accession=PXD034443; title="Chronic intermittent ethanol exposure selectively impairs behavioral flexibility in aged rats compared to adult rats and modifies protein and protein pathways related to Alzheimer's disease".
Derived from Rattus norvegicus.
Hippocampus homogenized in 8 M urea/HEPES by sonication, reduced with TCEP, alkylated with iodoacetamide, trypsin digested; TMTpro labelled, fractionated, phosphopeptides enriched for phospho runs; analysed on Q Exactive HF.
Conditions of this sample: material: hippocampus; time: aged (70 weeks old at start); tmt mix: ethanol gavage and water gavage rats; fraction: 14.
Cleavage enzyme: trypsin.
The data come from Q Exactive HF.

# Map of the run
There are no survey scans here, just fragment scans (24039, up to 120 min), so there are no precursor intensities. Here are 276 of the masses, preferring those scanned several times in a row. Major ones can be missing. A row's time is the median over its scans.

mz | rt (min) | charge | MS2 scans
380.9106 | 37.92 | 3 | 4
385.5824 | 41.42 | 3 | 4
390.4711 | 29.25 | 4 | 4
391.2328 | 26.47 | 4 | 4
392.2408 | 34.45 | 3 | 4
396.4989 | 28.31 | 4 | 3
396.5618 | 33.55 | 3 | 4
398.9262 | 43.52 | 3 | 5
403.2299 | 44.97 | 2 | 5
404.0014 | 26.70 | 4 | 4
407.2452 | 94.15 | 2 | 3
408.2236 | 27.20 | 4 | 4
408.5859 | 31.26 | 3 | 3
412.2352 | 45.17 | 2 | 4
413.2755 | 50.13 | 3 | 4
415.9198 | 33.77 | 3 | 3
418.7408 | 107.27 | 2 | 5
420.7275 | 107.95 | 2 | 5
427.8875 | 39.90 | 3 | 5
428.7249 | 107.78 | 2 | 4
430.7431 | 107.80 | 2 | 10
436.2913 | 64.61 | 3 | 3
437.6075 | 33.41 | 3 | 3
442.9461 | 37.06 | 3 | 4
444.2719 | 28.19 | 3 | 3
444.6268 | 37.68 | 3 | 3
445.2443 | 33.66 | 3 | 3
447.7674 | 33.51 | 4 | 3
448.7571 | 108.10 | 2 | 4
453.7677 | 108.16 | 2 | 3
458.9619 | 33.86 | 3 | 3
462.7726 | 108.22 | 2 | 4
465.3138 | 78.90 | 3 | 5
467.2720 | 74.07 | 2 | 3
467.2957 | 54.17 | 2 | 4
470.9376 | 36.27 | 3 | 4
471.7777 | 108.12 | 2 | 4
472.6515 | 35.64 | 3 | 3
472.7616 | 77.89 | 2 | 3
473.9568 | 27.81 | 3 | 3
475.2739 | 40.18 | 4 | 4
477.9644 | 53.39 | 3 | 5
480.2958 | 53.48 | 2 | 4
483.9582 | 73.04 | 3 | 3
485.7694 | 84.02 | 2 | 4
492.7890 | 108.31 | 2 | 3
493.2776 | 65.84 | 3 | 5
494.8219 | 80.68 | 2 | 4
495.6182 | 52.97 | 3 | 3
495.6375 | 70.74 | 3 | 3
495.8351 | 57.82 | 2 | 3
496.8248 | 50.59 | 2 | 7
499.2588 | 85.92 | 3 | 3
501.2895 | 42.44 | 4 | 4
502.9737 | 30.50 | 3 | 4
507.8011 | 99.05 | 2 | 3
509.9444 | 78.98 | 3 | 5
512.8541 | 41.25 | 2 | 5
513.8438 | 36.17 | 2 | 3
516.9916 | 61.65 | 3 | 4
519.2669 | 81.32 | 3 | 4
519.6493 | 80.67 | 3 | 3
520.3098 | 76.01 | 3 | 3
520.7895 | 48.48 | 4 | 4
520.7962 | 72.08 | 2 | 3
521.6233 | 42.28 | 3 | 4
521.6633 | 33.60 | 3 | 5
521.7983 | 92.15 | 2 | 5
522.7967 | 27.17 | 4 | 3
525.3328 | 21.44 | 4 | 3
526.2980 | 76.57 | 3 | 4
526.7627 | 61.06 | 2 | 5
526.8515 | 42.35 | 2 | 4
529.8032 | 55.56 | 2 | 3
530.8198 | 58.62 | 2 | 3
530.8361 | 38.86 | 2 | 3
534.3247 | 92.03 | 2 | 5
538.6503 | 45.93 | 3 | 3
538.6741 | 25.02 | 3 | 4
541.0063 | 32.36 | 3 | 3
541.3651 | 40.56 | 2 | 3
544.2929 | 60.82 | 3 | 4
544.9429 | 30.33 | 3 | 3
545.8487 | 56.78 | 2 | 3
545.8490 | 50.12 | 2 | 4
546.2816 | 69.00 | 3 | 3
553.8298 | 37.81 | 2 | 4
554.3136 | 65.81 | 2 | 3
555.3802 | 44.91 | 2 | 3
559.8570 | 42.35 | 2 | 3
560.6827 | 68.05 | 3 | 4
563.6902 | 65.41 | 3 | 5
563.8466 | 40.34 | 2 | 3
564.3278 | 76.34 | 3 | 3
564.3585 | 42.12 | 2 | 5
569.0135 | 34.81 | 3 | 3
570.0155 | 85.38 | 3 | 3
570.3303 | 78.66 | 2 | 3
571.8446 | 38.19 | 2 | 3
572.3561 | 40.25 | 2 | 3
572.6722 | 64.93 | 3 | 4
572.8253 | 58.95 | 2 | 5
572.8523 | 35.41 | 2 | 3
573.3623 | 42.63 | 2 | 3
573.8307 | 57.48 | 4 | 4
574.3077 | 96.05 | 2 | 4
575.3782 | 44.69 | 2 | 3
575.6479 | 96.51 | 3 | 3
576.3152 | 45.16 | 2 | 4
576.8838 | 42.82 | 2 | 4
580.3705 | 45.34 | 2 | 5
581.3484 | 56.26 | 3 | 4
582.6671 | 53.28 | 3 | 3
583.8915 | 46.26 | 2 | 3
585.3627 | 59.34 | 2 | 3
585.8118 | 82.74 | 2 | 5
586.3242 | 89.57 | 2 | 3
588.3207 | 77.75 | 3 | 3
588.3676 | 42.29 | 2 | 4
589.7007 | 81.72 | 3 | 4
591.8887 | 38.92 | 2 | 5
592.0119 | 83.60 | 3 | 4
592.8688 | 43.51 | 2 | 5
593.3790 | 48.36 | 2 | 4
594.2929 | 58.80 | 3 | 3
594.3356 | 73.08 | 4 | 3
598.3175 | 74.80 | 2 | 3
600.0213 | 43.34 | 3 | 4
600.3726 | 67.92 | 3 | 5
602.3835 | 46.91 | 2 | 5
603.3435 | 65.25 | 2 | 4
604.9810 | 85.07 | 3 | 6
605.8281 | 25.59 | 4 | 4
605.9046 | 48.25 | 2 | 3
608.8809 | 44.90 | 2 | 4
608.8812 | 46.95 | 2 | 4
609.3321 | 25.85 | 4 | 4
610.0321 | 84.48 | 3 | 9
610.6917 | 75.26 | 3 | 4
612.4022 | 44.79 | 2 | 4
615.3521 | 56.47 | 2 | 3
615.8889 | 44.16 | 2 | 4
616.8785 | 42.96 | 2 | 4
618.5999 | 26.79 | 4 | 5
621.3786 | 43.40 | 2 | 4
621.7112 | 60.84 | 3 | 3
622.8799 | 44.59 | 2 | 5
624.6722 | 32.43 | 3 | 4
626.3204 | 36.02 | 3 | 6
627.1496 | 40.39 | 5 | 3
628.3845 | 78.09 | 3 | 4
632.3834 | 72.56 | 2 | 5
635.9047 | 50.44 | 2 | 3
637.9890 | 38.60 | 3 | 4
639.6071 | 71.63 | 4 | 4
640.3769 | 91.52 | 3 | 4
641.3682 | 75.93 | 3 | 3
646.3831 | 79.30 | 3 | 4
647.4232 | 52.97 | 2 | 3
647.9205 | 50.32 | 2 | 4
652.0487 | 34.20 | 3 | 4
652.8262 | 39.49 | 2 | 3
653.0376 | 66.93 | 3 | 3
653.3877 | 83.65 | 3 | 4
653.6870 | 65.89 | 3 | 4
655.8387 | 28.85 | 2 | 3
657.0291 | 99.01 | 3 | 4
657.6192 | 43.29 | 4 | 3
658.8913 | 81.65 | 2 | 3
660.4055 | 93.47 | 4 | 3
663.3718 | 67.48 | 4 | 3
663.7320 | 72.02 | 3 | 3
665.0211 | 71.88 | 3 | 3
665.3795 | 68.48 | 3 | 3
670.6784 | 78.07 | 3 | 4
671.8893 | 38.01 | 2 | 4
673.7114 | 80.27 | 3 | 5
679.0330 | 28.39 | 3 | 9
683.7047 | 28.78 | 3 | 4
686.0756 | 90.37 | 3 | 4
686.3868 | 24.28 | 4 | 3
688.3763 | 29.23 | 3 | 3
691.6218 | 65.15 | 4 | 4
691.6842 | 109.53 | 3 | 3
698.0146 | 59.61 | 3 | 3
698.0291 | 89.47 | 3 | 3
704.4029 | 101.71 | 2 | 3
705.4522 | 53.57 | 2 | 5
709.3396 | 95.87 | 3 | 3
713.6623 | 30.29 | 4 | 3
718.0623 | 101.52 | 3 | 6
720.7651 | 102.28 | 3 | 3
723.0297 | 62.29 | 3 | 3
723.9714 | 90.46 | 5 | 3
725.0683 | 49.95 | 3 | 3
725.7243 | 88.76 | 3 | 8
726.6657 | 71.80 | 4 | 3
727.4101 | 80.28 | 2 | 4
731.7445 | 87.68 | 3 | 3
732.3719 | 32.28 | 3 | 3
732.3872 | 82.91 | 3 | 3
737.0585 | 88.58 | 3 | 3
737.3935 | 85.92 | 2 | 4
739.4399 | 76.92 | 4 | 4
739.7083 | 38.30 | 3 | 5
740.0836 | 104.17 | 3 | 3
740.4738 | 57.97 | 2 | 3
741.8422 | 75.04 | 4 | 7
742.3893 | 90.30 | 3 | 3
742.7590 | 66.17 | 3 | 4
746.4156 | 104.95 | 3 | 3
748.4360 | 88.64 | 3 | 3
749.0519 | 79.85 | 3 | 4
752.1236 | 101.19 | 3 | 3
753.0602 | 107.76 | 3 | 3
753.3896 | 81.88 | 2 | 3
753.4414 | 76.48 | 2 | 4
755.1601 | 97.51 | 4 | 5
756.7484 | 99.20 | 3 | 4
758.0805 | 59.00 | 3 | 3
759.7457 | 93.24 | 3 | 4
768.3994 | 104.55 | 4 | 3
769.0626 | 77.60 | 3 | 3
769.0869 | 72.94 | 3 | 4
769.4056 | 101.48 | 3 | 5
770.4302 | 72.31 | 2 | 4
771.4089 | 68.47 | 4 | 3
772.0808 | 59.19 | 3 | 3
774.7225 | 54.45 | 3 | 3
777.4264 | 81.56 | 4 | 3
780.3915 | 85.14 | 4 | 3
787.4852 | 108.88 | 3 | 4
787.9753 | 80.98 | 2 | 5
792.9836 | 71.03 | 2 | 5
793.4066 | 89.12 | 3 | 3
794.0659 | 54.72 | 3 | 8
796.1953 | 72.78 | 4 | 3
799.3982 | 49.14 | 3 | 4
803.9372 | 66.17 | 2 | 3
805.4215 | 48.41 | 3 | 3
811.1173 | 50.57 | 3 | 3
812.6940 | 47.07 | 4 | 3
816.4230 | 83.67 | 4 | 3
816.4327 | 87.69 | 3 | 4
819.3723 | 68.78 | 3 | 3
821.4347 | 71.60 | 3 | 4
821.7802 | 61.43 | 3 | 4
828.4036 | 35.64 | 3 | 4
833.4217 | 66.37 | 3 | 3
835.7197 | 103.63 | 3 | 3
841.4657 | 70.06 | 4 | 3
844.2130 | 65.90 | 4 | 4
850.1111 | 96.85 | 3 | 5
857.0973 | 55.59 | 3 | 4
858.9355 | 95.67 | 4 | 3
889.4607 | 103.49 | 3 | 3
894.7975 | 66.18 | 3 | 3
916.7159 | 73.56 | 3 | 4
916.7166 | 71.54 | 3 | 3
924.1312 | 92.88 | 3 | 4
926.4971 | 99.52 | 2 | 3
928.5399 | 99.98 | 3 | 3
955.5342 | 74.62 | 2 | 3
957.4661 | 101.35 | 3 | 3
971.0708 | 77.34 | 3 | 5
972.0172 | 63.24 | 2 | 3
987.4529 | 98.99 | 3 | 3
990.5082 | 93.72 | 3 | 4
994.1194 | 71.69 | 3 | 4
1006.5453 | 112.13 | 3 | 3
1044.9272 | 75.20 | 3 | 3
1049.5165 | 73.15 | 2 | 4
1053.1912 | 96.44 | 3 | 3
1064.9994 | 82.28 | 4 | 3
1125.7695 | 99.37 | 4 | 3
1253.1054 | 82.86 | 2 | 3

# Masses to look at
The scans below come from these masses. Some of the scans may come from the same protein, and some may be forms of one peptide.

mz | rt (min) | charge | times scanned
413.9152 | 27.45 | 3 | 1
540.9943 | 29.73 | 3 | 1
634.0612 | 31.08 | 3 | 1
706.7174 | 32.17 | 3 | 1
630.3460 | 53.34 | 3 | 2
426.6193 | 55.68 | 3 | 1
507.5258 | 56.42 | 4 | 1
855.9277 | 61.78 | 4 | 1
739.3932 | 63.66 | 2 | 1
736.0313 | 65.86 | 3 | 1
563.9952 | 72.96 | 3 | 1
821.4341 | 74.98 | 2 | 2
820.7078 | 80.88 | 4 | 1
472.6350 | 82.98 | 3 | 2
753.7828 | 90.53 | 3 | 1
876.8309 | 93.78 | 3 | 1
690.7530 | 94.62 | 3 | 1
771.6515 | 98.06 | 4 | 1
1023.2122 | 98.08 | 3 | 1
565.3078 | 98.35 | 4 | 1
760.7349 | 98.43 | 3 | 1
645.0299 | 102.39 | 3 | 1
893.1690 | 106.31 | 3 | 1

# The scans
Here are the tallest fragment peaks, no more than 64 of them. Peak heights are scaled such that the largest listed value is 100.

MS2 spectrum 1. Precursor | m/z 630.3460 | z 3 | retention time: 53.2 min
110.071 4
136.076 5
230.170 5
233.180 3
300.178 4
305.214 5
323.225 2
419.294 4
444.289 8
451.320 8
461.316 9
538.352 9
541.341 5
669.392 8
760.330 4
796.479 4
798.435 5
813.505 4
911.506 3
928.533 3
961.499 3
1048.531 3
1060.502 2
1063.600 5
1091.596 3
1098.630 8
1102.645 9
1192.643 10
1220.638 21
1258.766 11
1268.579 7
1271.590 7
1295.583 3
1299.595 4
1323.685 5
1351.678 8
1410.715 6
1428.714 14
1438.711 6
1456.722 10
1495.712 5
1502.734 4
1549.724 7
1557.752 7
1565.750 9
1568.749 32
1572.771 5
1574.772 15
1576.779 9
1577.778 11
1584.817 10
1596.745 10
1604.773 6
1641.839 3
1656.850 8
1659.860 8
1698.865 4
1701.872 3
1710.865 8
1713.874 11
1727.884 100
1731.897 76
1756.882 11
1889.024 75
Matched peaks:
* 451.320 = y1 +K(+304.21)
* 538.352 = y2 +S
* 669.392 = y3 +M
* 798.435 = y4 +E
* 961.499 = y5 +Y
* 1048.531 = y6 +S
* 1428.714 = y9 +PPW
* 461.316 = b1 +(+304.21)-R
* 928.533 = b5
* 1091.596 = b6 +Y
* 1220.638 = b7 +E
* 1351.678 = b8 +M
* 1438.711 = b9 +S
* 1410.715 = y9-18
* 541.341 = b2-17
* 911.506 = b5-17
* 1063.600 = a6
* 1192.643 = a7
* 1323.685 = a8
* 1889.024 = prec
* 136.076 = immonium Y
* 305.214 = whole tag
Suggested sequence: (+304.21)-RPPWSYEMSK(+304.21)
Confidence: 99%
From: Guanine nucleotide-binding protein-like 1 (Gnl1, Q6MG06)

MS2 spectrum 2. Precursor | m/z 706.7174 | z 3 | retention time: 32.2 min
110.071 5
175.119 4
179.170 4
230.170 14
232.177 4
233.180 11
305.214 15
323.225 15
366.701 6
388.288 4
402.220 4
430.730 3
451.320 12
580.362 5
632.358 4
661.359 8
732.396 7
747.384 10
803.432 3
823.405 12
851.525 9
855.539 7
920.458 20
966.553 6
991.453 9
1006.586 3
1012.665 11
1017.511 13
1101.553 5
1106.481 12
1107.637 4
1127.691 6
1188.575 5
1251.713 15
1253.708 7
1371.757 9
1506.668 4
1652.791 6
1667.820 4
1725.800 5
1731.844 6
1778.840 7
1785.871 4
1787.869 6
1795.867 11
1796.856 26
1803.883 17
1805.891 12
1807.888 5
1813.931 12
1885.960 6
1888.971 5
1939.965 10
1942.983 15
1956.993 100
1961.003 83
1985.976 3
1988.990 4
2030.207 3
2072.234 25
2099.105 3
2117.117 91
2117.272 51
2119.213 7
Matched peaks:
* 451.320 = y1 +K(+304.21)
* 580.362 = y2 +E
* 1012.665 = y3 +K(+304.21)
* 1127.691 = y4 +D
* 1371.757 = y6 +ED
* 632.358 = b3 +(+304.21)-PTE
* 747.384 = b4 +D
* 991.453 = b6 +ED
* 1106.481 = b7 +D
* 1667.820 = b9 +K(+304.21)E
* 305.214 = whole tag
Suggested sequence: (+304.21)-PTEDEDDK(+304.21)EK(+304.21)
Confidence: 90%
From: Protein phosphatase 1G (Ppm1g, F1LNI5)

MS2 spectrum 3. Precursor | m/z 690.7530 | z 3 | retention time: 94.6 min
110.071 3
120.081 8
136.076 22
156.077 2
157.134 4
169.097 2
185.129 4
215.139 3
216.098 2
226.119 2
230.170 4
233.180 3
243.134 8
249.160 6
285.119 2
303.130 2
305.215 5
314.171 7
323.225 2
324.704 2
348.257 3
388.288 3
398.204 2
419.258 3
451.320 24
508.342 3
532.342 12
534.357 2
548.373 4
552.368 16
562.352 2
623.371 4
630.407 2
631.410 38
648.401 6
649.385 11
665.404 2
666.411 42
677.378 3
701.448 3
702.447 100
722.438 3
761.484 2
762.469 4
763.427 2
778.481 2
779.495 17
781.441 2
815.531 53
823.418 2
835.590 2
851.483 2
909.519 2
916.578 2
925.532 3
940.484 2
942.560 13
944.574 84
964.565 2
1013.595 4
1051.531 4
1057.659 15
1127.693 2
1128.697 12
Matched peaks:
* 451.320 = y1 +K(+304.21)
* 552.368 = y2 +T
* 666.411 = y3 +N
* 779.495 = y4 +I
* 942.560 = y5 +Y
* 1013.595 = y6 +A
* 419.258 = b1 +(+304.21)-N
* 532.342 = b2 +L
* 631.410 = b3 +V
* 702.447 = b4 +A
* 815.531 = b5 +I
* 944.574 = b6 +E
* 1057.659 = b7 +L
* 1128.697 = b8 +A
* 534.357 = y2-18
* 648.401 = y3-18
* 649.385 = y3-17
* 324.704 = y3-18(2+)
* 761.484 = y4-18
* 762.469 = y4-17
* 925.532 = y5-17
* 916.578 = a6
* 157.134 = AI-28 internal
* 185.129 = AI internal
* 215.139 = IE-28 internal
* 216.098 = NT internal
* 243.134 = IE internal
* 314.171 = AIE internal
* 136.076 = immonium Y
* 305.215 = whole tag
Suggested sequence: (+304.21)-NLVAIELAYINTK(+304.21)
Confidence: 99%
From: Dynamin-1-like protein (Dnm1l, O35303)

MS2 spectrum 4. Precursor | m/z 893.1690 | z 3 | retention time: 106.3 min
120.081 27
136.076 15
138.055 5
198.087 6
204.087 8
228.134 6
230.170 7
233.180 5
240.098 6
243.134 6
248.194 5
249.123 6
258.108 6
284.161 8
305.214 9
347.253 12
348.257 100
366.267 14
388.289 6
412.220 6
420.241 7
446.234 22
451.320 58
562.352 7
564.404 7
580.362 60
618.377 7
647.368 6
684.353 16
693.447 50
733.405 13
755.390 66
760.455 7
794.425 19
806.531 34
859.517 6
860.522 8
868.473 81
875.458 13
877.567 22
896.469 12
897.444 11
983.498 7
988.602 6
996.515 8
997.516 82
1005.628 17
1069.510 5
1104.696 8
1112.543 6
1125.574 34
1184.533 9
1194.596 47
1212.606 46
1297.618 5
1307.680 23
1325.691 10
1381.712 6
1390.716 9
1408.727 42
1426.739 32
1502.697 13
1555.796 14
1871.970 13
Matched peaks:
* 451.320 = y1 +K(+304.21)
* 580.362 = y2 +E
* 693.447 = y3 +I
* 806.531 = y4 +L
* 877.567 = y5 +A
* 1005.628 = y6 +Q
* 1104.696 = y7 +V
* 420.241 = b1 +(+304.21)-D
* 684.353 = b3 +TY
* 755.390 = b4 +A
* 868.473 = b5 +L
* 997.516 = b6 +E
* 1125.574 = b7 +Q
* 1212.606 = b8 +S
* 1325.691 = b9 +L
* 1426.739 = b10 +T
* 1871.970 = b14
* 562.352 = y2-18
* 988.602 = y6-17
* 1194.596 = b8-18
* 1307.680 = b9-18
* 1408.727 = b10-18
* 1555.796 = b11-18
* 228.134 = VQ internal
* 240.098 = EQ-18 internal
* 243.134 = LE internal
* 249.123 = TF internal
* 258.108 = EQ internal
* 120.081 = immonium F
* 136.076 = immonium Y
* 305.214 = whole tag
Suggested sequence: (+304.21)-DTYALEQSLTFVQALIEK(+304.21)
Confidence: 99%
From: Metabotropic glutamate receptor 8 (Grm8, P70579)

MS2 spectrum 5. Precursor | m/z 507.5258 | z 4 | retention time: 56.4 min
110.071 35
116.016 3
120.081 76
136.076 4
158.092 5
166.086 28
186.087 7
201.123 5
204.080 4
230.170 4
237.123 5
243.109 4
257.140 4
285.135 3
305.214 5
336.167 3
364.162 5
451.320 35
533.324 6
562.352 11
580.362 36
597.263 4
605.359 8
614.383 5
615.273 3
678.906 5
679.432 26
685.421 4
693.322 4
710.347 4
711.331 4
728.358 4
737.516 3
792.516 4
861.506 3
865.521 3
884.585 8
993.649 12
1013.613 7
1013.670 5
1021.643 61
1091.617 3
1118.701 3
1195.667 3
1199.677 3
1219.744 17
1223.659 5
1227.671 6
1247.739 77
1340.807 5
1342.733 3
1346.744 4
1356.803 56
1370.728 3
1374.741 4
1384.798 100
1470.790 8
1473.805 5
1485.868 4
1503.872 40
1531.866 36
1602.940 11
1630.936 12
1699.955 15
Matched peaks:
* 166.086 = y1 +F
* 237.123 = y2 +A
* 737.516 = b1 +(+304.21)-K(+304.21)
* 884.585 = b2 +F
* 1021.643 = b3 +H
* 1118.701 = b4 +P
* 1247.739 = b5 +E
* 1384.798 = b6 +H
* 1531.866 = b7 +F
* 1630.936 = b8 +V
* 993.649 = a3
* 1219.744 = a5
* 1356.803 = a6
* 1503.872 = a7
* 1602.940 = a8
* 257.140 = FH-28 internal
* 285.135 = FH internal
* 364.162 = HPE internal
* 110.071 = immonium H
* 120.081 = immonium F
* 305.214 = whole tag
Suggested sequence: (+304.21)-K(+304.21)FHPEHFVC(+57.02)AF
Confidence: 99%
From: Paxillin (Pxn, Q66H76)

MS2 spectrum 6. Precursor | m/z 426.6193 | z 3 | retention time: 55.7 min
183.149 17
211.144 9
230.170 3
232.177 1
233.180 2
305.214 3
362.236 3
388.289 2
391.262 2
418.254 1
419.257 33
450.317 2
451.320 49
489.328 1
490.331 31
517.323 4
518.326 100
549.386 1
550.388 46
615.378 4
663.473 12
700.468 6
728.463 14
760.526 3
Matched peaks:
* 451.320 = y1 +K(+304.21)
* 550.388 = y2 +V
* 663.473 = y3 +L
* 760.526 = y4 +P
* 362.236 = b1 +(+304.21)-G
* 419.257 = b2 +G
* 518.326 = b3 +V
* 615.378 = b4 +P
* 728.463 = b5 +L
* 391.262 = a2
* 490.331 = a3
* 700.468 = a5
* 183.149 = PL-28 internal
* 211.144 = PL internal
* 305.214 = whole tag
Suggested sequence: (+304.21)-GGVPLVK(+304.21)
Confidence: 99%
From: Eukaryotic translation initiation factor 3 subunit C (Eif3c, B5DFC8)

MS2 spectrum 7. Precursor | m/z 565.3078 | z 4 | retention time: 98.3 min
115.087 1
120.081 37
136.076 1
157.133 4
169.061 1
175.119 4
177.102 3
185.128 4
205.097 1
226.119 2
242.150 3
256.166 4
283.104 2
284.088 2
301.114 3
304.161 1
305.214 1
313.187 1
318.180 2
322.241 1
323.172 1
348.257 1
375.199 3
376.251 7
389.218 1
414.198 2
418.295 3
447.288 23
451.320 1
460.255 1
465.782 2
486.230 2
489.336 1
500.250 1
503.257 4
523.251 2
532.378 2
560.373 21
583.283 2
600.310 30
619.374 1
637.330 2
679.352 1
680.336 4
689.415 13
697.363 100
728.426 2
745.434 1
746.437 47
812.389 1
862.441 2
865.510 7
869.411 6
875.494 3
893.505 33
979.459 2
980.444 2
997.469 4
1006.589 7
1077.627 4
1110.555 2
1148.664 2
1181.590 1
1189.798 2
Matched peaks:
* 175.119 = y1 +R
* 304.161 = y2 +E
* 375.199 = y3 +A
* 503.257 = y4 +Q
* 600.310 = y5 +P
* 697.363 = y6 +P
* 812.389 = y7 +D
* 869.411 = y8 +G
* 997.469 = y9 +Q
* 1110.555 = y10 +L
* 1181.590 = y11 +A
* 376.251 = b1 +(+304.21)-A
* 447.288 = b2 +A
* 560.373 = b3 +L
* 689.415 = b4 +E
* 746.437 = b5 +G
* 893.505 = b6 +F
* 1006.589 = b7 +L
* 1077.627 = b8 +A
* 1148.664 = b9 +A
* 486.230 = y4-17
* 583.283 = y5-17
* 679.352 = y6-18
* 680.336 = y6-17
* 979.459 = y9-18
* 980.444 = y9-17
* 728.426 = b5-18
* 875.494 = b6-18
* 348.257 = a1
* 532.378 = a3
* 865.510 = a6
* 157.133 = AL-28 internal
* 177.102 = GF-28 internal
* 185.128 = AL internal
* 205.097 = GF internal
* 226.119 = PQ internal
* 242.150 = LQ internal
* 256.166 = LAA internal
* 301.114 = QGD internal
* 313.187 = ALQ internal
* 318.180 = GFL internal
* 323.172 = PPQ internal
* 389.218 = GFLA internal
* 414.198 = LQGD internal
* 523.251 = PPQAE internal
* 120.081 = immonium F
* 305.214 = whole tag
Suggested sequence: (+304.21)-AALEGFLAALQGDPPQAER
Confidence: 99%
From: Amyloid beta precursor like protein 1 (Aplp1, A6J9X4)

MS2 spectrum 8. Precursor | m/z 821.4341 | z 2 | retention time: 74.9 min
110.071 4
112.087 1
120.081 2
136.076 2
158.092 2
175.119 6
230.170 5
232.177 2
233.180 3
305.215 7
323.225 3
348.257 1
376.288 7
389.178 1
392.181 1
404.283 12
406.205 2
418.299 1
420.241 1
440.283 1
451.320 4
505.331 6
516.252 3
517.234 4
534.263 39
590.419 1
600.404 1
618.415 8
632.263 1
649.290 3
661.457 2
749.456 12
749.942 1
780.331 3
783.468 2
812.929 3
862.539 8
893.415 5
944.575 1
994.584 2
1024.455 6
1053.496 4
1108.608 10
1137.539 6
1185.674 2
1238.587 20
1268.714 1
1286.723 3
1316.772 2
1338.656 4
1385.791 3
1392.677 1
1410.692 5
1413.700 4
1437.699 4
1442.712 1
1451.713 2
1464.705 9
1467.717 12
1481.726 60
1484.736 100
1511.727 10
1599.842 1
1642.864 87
Matched peaks:
* 175.119 = y1 +R
* 406.205 = y4 +GSS
* 534.263 = y5 +Q
* 649.290 = y6 +D
* 780.331 = y7 +M
* 893.415 = y8 +L
* 1024.455 = y9 +M
* 1137.539 = y10 +L
* 1238.587 = y11 +T
* 404.283 = b1 +(+304.21)-V
* 505.331 = b2 +T
* 618.415 = b3 +L
* 749.456 = b4 +M
* 862.539 = b5 +L
* 1108.608 = b7 +MD
* 158.092 = y1-17
* 389.178 = y4-17
* 516.252 = y5-18
* 517.234 = y5-17
* 632.263 = y6-17
* 600.404 = b3-18
* 376.288 = a1
* 590.419 = a3
* 812.929 = prec-17(2+)
* 112.087 = immonium R-17
* 305.215 = whole tag
Suggested sequence: (+304.21)-VTLMLMDQGSSR
Confidence: 99%
From: TNF receptor-associated factor (Traf3, A0A0G2K7X2)

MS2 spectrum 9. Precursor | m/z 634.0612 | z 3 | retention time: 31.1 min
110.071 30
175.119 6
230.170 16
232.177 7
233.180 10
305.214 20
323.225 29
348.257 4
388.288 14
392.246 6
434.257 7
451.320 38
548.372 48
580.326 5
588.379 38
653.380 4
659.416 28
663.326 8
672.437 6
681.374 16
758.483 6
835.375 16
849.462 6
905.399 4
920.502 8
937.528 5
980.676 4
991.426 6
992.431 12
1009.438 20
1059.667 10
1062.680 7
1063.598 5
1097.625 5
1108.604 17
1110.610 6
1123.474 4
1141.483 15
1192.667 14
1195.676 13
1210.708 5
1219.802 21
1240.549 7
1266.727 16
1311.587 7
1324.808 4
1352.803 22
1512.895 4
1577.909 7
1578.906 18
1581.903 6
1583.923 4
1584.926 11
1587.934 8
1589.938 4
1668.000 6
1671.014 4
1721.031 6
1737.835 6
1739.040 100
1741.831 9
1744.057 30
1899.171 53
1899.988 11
Matched peaks:
* 451.320 = y1 +K(+304.21)
* 548.372 = y2 +P
* 980.676 = y3 +K(+304.21)
* 1219.802 = y6 +PAA
* 392.246 = b1 +(+304.21)-S
* 580.326 = b3 +TS
* 681.374 = b4 +T
* 849.462 = b6 +PA
* 920.502 = b7 +A
* 1352.803 = b8 +K(+304.21)
* 653.380 = a4
* 1324.808 = a8
* 305.214 = whole tag
Suggested sequence: (+304.21)-STSTPAAK(+304.21)PK(+304.21)
Confidence: 99%
From: Histone H1.0 (H1-0, P43278)

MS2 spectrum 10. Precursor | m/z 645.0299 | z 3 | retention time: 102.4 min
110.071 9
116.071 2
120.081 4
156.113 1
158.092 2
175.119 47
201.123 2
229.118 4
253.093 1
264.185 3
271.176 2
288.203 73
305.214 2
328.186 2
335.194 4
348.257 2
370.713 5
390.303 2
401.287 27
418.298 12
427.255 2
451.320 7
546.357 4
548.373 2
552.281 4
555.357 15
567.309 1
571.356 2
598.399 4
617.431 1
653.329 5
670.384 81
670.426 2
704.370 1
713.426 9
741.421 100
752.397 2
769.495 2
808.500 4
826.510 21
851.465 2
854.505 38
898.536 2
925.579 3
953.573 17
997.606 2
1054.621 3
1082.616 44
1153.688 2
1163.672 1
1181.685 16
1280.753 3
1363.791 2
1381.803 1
Matched peaks:
* 175.119 = y1 +R
* 288.203 = y2 +L
* 401.287 = y3 +L
* 552.281 = y4 +C(+47.98)
* 653.329 = y5 +T
* 752.397 = y6 +V
* 851.465 = y7 +V
* 418.298 = b1 +(+304.21)-L
* 555.357 = b2 +H
* 670.384 = b3 +D
* 741.421 = b4 +A
* 854.505 = b5 +I
* 953.573 = b6 +V
* 1082.616 = b7 +E
* 1181.685 = b8 +V
* 1280.753 = b9 +V
* 1381.803 = b10 +T
* 158.092 = y1-17
* 271.176 = y2-17
* 1163.672 = b8-18
* 1363.791 = b10-18
* 390.303 = a1
* 713.426 = a4
* 826.510 = a5
* 925.579 = a6
* 1054.621 = a7
* 1153.688 = a8
* 201.123 = VT internal
* 229.118 = VE internal
* 253.093 = HD internal
* 328.186 = VEV internal
* 427.255 = VEVV internal
* 110.071 = immonium H
* 305.214 = whole tag
Suggested sequence: (+304.21)-LHDAIVEVVTC(+47.98)LLR
Confidence: 90%
From: Dynamin-1-like protein (Dnm1l, O35303)

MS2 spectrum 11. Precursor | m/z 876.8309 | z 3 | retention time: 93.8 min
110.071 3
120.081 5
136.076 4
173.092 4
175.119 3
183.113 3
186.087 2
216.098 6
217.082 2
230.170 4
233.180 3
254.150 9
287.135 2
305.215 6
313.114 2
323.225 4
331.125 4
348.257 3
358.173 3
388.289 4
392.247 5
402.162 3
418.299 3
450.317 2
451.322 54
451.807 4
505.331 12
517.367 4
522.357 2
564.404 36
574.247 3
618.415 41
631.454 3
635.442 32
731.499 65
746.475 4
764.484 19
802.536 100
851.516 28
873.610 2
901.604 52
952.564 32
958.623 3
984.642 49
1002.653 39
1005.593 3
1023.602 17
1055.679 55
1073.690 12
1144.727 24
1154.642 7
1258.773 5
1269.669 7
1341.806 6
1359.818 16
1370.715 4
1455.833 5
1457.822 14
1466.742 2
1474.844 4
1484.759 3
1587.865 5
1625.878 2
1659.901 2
Matched peaks:
* 451.322 = y1 +K(+304.21)
* 564.404 = y2 +L
* 635.442 = y3 +A
* 764.484 = y4 +E
* 851.516 = y5 +S
* 952.564 = y6 +T
* 1023.602 = y7 +A
* 1154.642 = y8 +M
* 1269.669 = y9 +D
* 1370.715 = y10 +T
* 1484.759 = y11 +N
* 392.247 = b1 +(+304.21)-S
* 505.331 = b2 +I
* 618.415 = b3 +I
* 731.499 = b4 +L
* 802.536 = b5 +A
* 901.604 = b6 +V
* 1002.653 = b7 +T
* 1073.690 = b8 +A
* 1144.727 = b9 +A
* 1258.773 = b10 +N
* 1359.818 = b11 +T
* 1474.844 = b12 +D
* 746.475 = y4-18
* 1005.593 = y7-18
* 1466.742 = y11-18
* 984.642 = b7-18
* 1055.679 = b8-18
* 1341.806 = b11-18
* 1457.822 = b12-17
* 1587.865 = b13-18
* 1659.901 = b14-17
* 873.610 = a6
* 173.092 = TA internal
* 186.087 = AN internal
* 216.098 = NT internal
* 217.082 = TD internal
* 287.135 = ANT internal
* 313.114 = NTD-18 internal
* 331.125 = NTD internal
* 358.173 = TAAN internal
* 402.162 = ANTD internal
* 305.215 = whole tag
Suggested sequence: (+304.21)-SIILAVTAANTDMATSEALK(+304.21)
Confidence: 99%
From: Dynamin-1-like protein (Dnm1l, O35303)

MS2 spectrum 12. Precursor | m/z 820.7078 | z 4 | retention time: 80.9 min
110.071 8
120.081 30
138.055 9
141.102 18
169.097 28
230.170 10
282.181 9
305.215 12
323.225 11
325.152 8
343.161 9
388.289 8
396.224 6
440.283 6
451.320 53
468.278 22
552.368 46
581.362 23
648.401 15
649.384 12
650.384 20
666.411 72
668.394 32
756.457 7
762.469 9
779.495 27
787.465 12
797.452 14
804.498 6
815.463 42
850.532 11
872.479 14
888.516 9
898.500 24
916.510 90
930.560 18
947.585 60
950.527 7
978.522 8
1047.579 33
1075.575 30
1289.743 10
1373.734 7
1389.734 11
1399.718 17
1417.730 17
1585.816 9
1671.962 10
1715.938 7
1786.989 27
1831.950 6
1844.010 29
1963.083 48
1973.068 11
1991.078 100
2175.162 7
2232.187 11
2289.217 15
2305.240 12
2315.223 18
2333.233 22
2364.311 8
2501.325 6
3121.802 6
Matched peaks:
* 451.320 = y1 +K(+304.21)
* 552.368 = y2 +T
* 666.411 = y3 +N
* 779.495 = y4 +L
* 850.532 = y5 +A
* 947.585 = y6 +P
* 1289.743 = y10
* 2364.311 = y17
* 468.278 = b1 +(+304.21)-Y
* 581.362 = b2 +L
* 668.394 = b3 +S
* 815.463 = b4 +F
* 916.510 = b5 +T
* 1671.962 = b9
* 1786.989 = b10 +D
* 1844.010 = b11 +G
* 1991.078 = b12 +F
* 2175.162 = b14 +PS
* 2232.187 = b15 +G
* 2333.233 = b16 +T
* 2501.325 = b18 +PA
* 648.401 = y3-18
* 649.384 = y3-17
* 762.469 = y4-17
* 930.560 = y6-17
* 650.384 = b3-18
* 797.452 = b4-18
* 898.500 = b5-18
* 1973.068 = b12-18
* 2315.223 = b16-18
* 440.283 = a1
* 787.465 = a4
* 888.516 = a5
* 1963.083 = a12
* 2305.240 = a16
* 141.102 = PA-28 internal
* 169.097 = PA internal
* 282.181 = PAL internal
* 343.161 = PSGT internal
* 396.224 = PALN internal
* 756.457 = PPEK(+304.21) internal
* 978.522 = PEK(+304.21)DGF internal
* 120.081 = immonium F
* 305.215 = whole tag
Suggested sequence: (+304.21)-YLSFTPPEK(+304.21)DGFPSGTPALNTK(+304.21)
Confidence: 99%
From: Serine/threonine-protein kinase PAK 2 (Pak2, Q64303)

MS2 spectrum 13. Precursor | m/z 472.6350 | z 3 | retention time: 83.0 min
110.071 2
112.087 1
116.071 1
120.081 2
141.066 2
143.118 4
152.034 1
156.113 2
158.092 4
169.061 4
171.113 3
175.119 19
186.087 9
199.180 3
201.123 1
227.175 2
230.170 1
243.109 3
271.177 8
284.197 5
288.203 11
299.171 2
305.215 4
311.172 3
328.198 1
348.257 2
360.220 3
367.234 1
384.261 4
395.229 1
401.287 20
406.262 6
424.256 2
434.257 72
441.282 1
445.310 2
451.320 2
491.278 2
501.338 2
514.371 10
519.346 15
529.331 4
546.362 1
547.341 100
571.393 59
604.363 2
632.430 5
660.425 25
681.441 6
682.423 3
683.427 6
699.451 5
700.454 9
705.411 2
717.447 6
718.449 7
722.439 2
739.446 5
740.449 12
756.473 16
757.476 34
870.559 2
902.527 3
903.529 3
Matched peaks:
* 175.119 = y1 +R
* 288.203 = y2 +L
* 401.287 = y3 +L
* 514.371 = y4 +L
* 571.393 = y5 +G
* 699.451 = y6 +Q
* 756.473 = y7 +G
* 434.257 = b1 +(+304.21)-E
* 547.341 = b2 +L
* 660.425 = b3 +L
* 717.447 = b4 +G
* 902.527 = b6 +QG
* 158.092 = y1-17
* 271.177 = y2-17
* 384.261 = y3-17
* 682.423 = y6-17
* 739.446 = y7-17
* 529.331 = b2-18
* 406.262 = a1
* 519.346 = a2
* 632.430 = a3
* 143.118 = LG-28 internal
* 171.113 = LG internal
* 186.087 = GQ internal
* 199.180 = LL-28 internal
* 227.175 = LL internal
* 243.109 = GQG internal
* 284.197 = LLG internal
* 299.171 = LGQ internal
* 112.087 = immonium R-17
* 305.215 = whole tag
Suggested sequence: (+304.21)-ELLGQGLLLR
Confidence: 99%
From: Eukaryotic translation initiation factor 3 subunit C (Eif3c, B5DFC8)

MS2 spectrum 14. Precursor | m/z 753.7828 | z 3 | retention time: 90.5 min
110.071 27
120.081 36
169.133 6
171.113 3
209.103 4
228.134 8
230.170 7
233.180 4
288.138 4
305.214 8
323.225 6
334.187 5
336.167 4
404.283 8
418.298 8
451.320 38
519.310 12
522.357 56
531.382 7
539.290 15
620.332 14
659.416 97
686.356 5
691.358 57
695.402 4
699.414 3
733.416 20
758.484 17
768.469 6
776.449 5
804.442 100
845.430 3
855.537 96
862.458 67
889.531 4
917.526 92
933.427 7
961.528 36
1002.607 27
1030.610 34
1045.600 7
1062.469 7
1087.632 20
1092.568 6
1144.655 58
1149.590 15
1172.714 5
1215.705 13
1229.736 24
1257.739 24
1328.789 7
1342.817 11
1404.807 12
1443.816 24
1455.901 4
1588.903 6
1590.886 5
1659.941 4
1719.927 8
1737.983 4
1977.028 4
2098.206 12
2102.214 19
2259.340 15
Matched peaks:
* 451.320 = y1 +K(+304.21)
* 522.357 = y2 +A
* 659.416 = y3 +H
* 758.484 = y4 +V
* 855.537 = y5 +P
* 1002.607 = y6 +F
* 1172.714 = y8 +GL
* 1229.736 = y9 +G
* 1342.817 = y10 +L
* 1455.901 = y11 +I
* 404.283 = b1 +(+304.21)-V
* 519.310 = b2 +D
* 691.358 = b4 +GD
* 804.442 = b5 +I
* 917.526 = b6 +I
* 1030.610 = b7 +L
* 1087.632 = b8 +G
* 1144.655 = b9 +G
* 1257.739 = b10 +L
* 1404.807 = b11 +F
* 1737.983 = b14 +PVH
* 776.449 = a5
* 889.531 = a6
* 2259.340 = prec
* 171.113 = LG internal
* 209.103 = HA internal
* 228.134 = LGG internal
* 334.187 = PVH internal
* 110.071 = immonium H
* 120.081 = immonium F
* 305.214 = whole tag
Suggested sequence: (+304.21)-VDGDIILGGLFPVHAK(+304.21)
Confidence: 99%
From: Metabotropic glutamate receptor 8 (Grm8, P70579)

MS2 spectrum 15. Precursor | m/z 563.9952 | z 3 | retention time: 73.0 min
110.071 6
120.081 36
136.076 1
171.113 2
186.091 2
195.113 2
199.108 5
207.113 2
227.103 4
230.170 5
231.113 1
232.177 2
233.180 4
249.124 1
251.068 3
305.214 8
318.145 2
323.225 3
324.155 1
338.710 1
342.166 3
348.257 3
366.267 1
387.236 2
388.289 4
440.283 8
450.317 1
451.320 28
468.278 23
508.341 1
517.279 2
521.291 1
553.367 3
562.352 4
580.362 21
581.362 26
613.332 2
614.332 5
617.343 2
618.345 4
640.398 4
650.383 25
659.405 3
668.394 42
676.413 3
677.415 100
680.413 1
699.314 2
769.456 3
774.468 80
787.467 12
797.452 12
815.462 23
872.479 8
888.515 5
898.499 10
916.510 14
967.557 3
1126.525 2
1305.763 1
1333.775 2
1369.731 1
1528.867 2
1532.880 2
Against scan 12, the neutral mass is about 1589.84 Da lighter. Shared peaks include scan 12's b1, b2, b3, b4, b5 and y1. Moved by the same mass: scan 12's y17 to 774.468 (y4 here).
Matched peaks:
* 451.320 = y1 +K(+304.21)
* 580.362 = y2 +E
* 677.415 = y3 +P
* 774.468 = y4 +P
* 468.278 = b1 +(+304.21)-Y
* 581.362 = b2 +L
* 668.394 = b3 +S
* 815.462 = b4 +F
* 916.510 = b5 +T
* 562.352 = y2-18
* 659.405 = y3-18
* 650.383 = b3-18
* 797.452 = b4-18
* 898.499 = b5-18
* 440.283 = a1
* 553.367 = a2
* 640.398 = a3
* 787.467 = a4
* 888.515 = a5
* 171.113 = TP-28 internal
* 195.113 = PP internal
* 199.108 = TP internal
* 227.103 = PE internal
* 231.113 = FT-18 internal
* 249.124 = FT internal
* 324.155 = PPE internal
* 120.081 = immonium F
* 136.076 = immonium Y
* 305.214 = whole tag
Suggested sequence: (+304.21)-YLSFTPPEK(+304.21)
Confidence: 99%
From: Serine/threonine-protein kinase PAK 2 (Pak2, Q64303)

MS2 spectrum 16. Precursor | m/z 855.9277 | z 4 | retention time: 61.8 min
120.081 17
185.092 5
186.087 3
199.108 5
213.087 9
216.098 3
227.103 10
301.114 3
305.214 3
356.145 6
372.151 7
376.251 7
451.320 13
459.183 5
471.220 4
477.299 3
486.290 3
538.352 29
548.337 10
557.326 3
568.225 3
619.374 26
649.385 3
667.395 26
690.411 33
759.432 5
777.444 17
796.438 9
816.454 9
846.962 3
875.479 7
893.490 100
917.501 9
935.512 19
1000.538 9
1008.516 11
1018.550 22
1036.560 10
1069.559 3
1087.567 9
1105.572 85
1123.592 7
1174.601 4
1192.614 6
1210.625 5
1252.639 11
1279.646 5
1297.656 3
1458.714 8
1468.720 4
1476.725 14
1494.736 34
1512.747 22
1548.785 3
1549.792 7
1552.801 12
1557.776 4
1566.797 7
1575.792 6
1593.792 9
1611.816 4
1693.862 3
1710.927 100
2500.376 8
Matched peaks:
* 451.320 = y1 +K(+304.21)
* 538.352 = y2 +S
* 667.395 = y3 +E
* 796.438 = y4 +E
* 893.490 = y5 +P
* 1008.516 = y6 +D
* 1105.572 = y7 +P
* 1252.639 = y8 +F
* 376.251 = b1 +(+304.21)-A
* 477.299 = b2 +T
* 548.337 = b3 +A
* 619.374 = b4 +A
* 690.411 = b5 +A
* 777.444 = b6 +S
* 935.512 = b8 +GT
* 1036.560 = b9 +T
* 1123.592 = b10 +S
* 1210.625 = b11 +S
* 1297.656 = b12 +S
* 1512.747 = b14 +NT
* 1611.816 = b15 +V
* 649.385 = y3-18
* 875.479 = y5-18
* 1087.567 = y7-18
* 759.432 = b6-18
* 816.454 = b7-18
* 917.501 = b8-18
* 1018.550 = b9-18
* 1192.614 = b11-18
* 1279.646 = b12-18
* 1494.736 = b14-18
* 1593.792 = b15-18
* 1693.862 = b16-17
* 185.092 = PD-28 internal
* 186.087 = GQ internal
* 199.108 = PE-28 internal
* 213.087 = PD internal
* 216.098 = NT internal
* 227.103 = PE internal
* 301.114 = GQD internal
* 356.145 = PEE internal
* 372.151 = AGQD internal
* 568.225 = PDPEE internal
* 120.081 = immonium F
* 305.214 = whole tag
Suggested sequence: (+304.21)-ATAAASGTTSSSNTVVAGQDSFPDPEESK(+304.21)
Confidence: 99%
From: FRY microtubule binding protein (Fry, A0A096MKB4)

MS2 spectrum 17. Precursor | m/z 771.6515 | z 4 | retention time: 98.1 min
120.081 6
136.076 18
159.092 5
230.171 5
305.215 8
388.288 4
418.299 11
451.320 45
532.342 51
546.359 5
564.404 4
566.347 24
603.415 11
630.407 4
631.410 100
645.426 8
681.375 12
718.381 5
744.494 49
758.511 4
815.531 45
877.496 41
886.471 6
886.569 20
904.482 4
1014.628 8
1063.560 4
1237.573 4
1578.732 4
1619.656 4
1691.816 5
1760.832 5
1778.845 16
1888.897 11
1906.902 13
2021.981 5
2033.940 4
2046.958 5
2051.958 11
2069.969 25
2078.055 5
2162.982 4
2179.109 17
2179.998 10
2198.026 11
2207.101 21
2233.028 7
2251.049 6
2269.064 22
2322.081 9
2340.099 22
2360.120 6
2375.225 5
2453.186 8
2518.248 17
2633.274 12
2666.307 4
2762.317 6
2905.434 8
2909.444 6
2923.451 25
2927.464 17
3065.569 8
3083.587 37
Matched peaks: -
Suggested sequence: no peptide assigned

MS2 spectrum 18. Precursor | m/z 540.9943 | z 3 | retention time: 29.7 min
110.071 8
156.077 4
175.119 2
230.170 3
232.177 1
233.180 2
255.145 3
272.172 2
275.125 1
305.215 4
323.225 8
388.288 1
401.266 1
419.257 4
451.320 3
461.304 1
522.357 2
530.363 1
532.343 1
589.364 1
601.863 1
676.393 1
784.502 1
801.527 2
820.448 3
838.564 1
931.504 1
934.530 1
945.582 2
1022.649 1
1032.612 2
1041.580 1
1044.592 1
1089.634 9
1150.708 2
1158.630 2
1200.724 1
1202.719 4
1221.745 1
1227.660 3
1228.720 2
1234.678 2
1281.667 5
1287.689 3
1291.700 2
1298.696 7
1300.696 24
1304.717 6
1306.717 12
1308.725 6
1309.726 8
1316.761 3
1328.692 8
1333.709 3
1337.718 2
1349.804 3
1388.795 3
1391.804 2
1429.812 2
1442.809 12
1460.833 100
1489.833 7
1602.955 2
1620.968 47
Matched peaks:
* 175.119 = y1 +R
* 272.172 = y2 +P
* 801.527 = y4 +PK(+304.21)
* 401.266 = y4(2+)
* 945.582 = y6 +GS
* 1032.612 = y7 +S
* 1089.634 = y8 +G
* 1202.719 = y9 +L
* 601.863 = y9(2+)
* 419.257 = b1 +(+304.21)-N
* 532.343 = b2 +L
* 589.364 = b3 +G
* 676.393 = b4 +S
* 820.448 = b6 +GS
* 1349.804 = b8 +PK(+304.21)
* 255.145 = y2-17
* 784.502 = y4-17
* 1620.968 = prec
* 305.215 = whole tag
Suggested sequence: (+304.21)-NLGSGSPK(+304.21)PR
Confidence: 90%
From: Dihydropyrimidinase-related protein 2 (Dpysl2, A0A8I6ANE0)

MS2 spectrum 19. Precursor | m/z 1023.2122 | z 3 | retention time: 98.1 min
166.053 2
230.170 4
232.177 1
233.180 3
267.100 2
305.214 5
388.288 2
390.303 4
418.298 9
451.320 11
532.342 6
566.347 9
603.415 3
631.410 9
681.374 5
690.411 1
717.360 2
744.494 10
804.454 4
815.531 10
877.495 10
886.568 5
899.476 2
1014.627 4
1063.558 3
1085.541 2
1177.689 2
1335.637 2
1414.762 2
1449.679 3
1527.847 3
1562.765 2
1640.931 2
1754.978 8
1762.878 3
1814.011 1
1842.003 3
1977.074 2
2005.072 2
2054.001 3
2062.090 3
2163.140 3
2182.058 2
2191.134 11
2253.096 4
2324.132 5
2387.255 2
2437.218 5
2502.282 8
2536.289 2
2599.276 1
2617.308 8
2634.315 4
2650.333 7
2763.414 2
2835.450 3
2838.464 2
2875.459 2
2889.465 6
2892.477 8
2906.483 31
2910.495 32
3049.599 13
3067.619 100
Matched peaks: -
Suggested sequence: no confident match

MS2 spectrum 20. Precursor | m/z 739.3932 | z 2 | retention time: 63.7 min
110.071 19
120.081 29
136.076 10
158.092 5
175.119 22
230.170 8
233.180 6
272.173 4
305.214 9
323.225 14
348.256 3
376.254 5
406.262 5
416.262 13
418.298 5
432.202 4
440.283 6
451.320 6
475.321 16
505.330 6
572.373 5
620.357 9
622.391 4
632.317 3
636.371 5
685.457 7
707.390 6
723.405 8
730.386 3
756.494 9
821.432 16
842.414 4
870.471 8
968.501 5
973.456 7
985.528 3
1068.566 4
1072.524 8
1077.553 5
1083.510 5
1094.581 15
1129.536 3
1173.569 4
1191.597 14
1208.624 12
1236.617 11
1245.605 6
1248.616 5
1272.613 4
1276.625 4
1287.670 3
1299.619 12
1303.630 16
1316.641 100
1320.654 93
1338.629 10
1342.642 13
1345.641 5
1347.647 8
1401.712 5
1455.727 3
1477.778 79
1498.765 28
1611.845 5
Matched peaks:
* 175.119 = y1 +R
* 842.414 = y7
* 973.456 = y8 +M
* 1072.524 = y9 +V
* 406.262 = b1 +(+304.21)-T
* 505.330 = b2 +V
* 636.371 = b3 +M
* 723.405 = b4 +S
* 870.471 = b5 +F
* 158.092 = y1-17
* 730.386 = prec-18(2+)
* 1477.778 = prec
* 120.081 = immonium F
* 136.076 = immonium Y
* 305.214 = whole tag
Suggested sequence: (+304.21)-TVMSFYNGVR
Confidence: 85%
From: Histone-lysine N-methyltransferase SETD7 (Setd7, A0A8I6A0F7)

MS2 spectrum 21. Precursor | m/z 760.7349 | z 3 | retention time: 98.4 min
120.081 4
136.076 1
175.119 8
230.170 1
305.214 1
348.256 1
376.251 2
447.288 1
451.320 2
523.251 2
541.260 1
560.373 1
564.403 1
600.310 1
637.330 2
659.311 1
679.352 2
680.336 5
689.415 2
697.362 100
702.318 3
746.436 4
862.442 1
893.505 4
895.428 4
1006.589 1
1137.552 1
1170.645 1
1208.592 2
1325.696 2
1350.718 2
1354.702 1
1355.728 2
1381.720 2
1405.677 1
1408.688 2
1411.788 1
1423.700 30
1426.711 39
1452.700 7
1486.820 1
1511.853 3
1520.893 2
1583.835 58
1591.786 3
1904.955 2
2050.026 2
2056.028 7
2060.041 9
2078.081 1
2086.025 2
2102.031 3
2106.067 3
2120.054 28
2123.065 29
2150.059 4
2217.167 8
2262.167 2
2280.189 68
Matched peaks: -
Suggested sequence: no peptide assigned

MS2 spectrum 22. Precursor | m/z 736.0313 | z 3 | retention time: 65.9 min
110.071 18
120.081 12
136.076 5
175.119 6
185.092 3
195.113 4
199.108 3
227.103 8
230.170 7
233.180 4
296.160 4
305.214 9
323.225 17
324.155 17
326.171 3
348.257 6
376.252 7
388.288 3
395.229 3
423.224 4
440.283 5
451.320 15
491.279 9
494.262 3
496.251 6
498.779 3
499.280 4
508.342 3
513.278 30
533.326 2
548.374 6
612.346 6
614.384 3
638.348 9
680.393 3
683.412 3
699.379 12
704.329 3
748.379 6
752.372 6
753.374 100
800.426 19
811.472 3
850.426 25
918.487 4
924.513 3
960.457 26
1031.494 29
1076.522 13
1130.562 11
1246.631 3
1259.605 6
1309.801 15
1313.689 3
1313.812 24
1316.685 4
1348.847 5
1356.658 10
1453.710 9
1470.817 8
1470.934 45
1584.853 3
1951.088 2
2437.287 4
Matched peaks:
* 175.119 = y1 +R
* 513.278 = y5
* 612.346 = y6 +V
* 699.379 = y7 +S
* 800.426 = y8 +T
* 960.457 = y9 +C(+57.02)
* 1031.494 = y10 +A
* 1130.562 = y11 +V
* 1259.605 = y12 +E
* 1356.658 = y13 +P
* 1453.710 = y14 +P
* 376.252 = b1 +(+304.21)-A
* 491.279 = b2 +D
* 638.348 = b3 +F
* 753.374 = b4 +D
* 850.426 = b5 +P
* 1076.522 = b7 +PE
* 1246.631 = b9 +VA
* 496.251 = y5-17
* 348.257 = a1
* 185.092 = PS internal
* 195.113 = PP internal
* 199.108 = PE-28 internal
* 227.103 = PE internal
* 324.155 = PPE internal
* 326.171 = PEV internal
* 423.224 = PPEV internal
* 494.262 = PPEVA internal
* 120.081 = immonium F
* 305.214 = whole tag
Suggested sequence: (+304.21)-ADFDPPEVAC(+57.02)TSVPSGPR
Confidence: 99%
From: Ephrin type-B receptor 1 (Ephb1, P09759)

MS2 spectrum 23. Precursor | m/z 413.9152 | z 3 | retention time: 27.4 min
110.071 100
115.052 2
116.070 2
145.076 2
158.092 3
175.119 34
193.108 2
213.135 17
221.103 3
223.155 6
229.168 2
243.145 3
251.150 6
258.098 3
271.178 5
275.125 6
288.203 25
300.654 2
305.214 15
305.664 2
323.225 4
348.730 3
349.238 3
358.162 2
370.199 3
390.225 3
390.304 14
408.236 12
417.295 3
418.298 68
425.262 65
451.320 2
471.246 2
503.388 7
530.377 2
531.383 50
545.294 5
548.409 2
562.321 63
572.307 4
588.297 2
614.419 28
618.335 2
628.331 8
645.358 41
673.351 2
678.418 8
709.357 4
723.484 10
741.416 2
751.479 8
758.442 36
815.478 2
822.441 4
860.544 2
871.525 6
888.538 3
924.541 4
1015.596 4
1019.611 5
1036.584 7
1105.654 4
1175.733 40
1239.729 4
Matched peaks:
* 175.119 = y1 +R
* 288.203 = y2 +I
* 425.262 = y3 +H
* 213.135 = y3(2+)
* 562.321 = y4 +H
* 709.357 = y5 +M(+15.99)
* 822.441 = y6 +L
* 418.298 = b1 +(+304.21)-L
* 531.383 = b2 +L
* 678.418 = b3 +M(+15.99)
* 815.478 = b4 +H
* 158.092 = y1-17
* 271.178 = y2-17
* 545.294 = y4-17
* 645.358 = y5-64
* 758.442 = y6-64
* 614.419 = b3-64
* 751.479 = b4-64
* 888.538 = b5-64
* 390.304 = a1
* 503.388 = a2
* 1239.729 = prec
* 223.155 = HI-28 internal
* 251.150 = HI internal
* 275.125 = HH internal
* 110.071 = immonium H
* 305.214 = whole tag
Suggested sequence: (+304.21)-LLM(+15.99)HHIR
Confidence: 99%
From: Dynamin-1-like protein (Dnm1l, O35303)

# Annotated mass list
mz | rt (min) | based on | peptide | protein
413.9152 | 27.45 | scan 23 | (+304.21)-LLM(+15.99)HHIR | Dnm1l
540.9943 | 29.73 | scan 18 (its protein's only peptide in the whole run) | (+304.21)-NLGSGSPK(+304.21)PR | Dpysl2 (rests on one peptide)
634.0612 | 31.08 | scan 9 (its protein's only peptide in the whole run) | (+304.21)-STSTPAAK(+304.21)PK(+304.21) | H1-0 (rests on one peptide)
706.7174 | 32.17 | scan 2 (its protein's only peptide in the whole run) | (+304.21)-PTEDEDDK(+304.21)EK(+304.21) | Ppm1g (rests on one peptide)
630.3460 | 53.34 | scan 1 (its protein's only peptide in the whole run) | (+304.21)-RPPWSYEMSK(+304.21) | Gnl1 (rests on one peptide)
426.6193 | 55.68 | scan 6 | (+304.21)-GGVPLVK(+304.21) | Eif3c
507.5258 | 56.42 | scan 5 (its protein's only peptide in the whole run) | (+304.21)-K(+304.21)FHPEHFVC(+57.02)AF | Pxn (rests on one peptide)
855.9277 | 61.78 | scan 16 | (+304.21)-ATAAASGTTSSSNTVVAGQDSFPDPEESK(+304.21) | Fry
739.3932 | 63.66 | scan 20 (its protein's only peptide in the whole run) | (+304.21)-TVMSFYNGVR | Setd7 (rests on one peptide)
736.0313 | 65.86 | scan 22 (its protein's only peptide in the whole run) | (+304.21)-ADFDPPEVAC(+57.02)TSVPSGPR | Ephb1 (rests on one peptide)
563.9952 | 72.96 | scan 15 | (+304.21)-YLSFTPPEK(+304.21) | Pak2
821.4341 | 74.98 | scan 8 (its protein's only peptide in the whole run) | (+304.21)-VTLMLMDQGSSR | Traf3 (rests on one peptide)
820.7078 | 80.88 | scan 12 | (+304.21)-YLSFTPPEK(+304.21)DGFPSGTPALNTK(+304.21) | Pak2
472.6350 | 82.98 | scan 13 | (+304.21)-ELLGQGLLLR | Eif3c
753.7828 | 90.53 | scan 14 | (+304.21)-VDGDIILGGLFPVHAK(+304.21) | Grm8
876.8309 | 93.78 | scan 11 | (+304.21)-SIILAVTAANTDMATSEALK(+304.21) | Dnm1l
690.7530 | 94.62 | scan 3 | (+304.21)-NLVAIELAYINTK(+304.21) | Dnm1l
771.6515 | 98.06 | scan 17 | unknown | -
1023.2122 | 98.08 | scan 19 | unknown | -
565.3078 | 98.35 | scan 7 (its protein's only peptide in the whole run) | (+304.21)-AALEGFLAALQGDPPQAER | Aplp1 (rests on one peptide)
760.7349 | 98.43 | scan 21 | unknown | -
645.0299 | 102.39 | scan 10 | (+304.21)-LHDAIVEVVTC(+47.98)LLR | Dnm1l
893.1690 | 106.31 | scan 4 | (+304.21)-DTYALEQSLTFVQALIEK(+304.21) | Grm8

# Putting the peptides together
- Scans 3, 10, 11 and 23: 4 peptides of Dynamin-1-like protein (Dnm1l, O35303). These scans cover residues 192-211, 305-311, 473-486 and 498-510 of its 755 residues.
- Scans 4 and 14: 2 peptides of Metabotropic glutamate receptor 8 (Grm8, P70579). These scans cover residues 42-57 and 109-126 of its 908 residues.
- Scans 6 and 13: 2 peptides of Eukaryotic translation initiation factor 3 subunit C (Eif3c, B5DFC8). These scans cover residues 304-310 and 642-651 of its 911 residues.
- Scans 12 and 15: 2 peptides of Serine/threonine-protein kinase PAK 2 (Pak2, Q64303). These scans cover residues 139-160 of its 524 residues.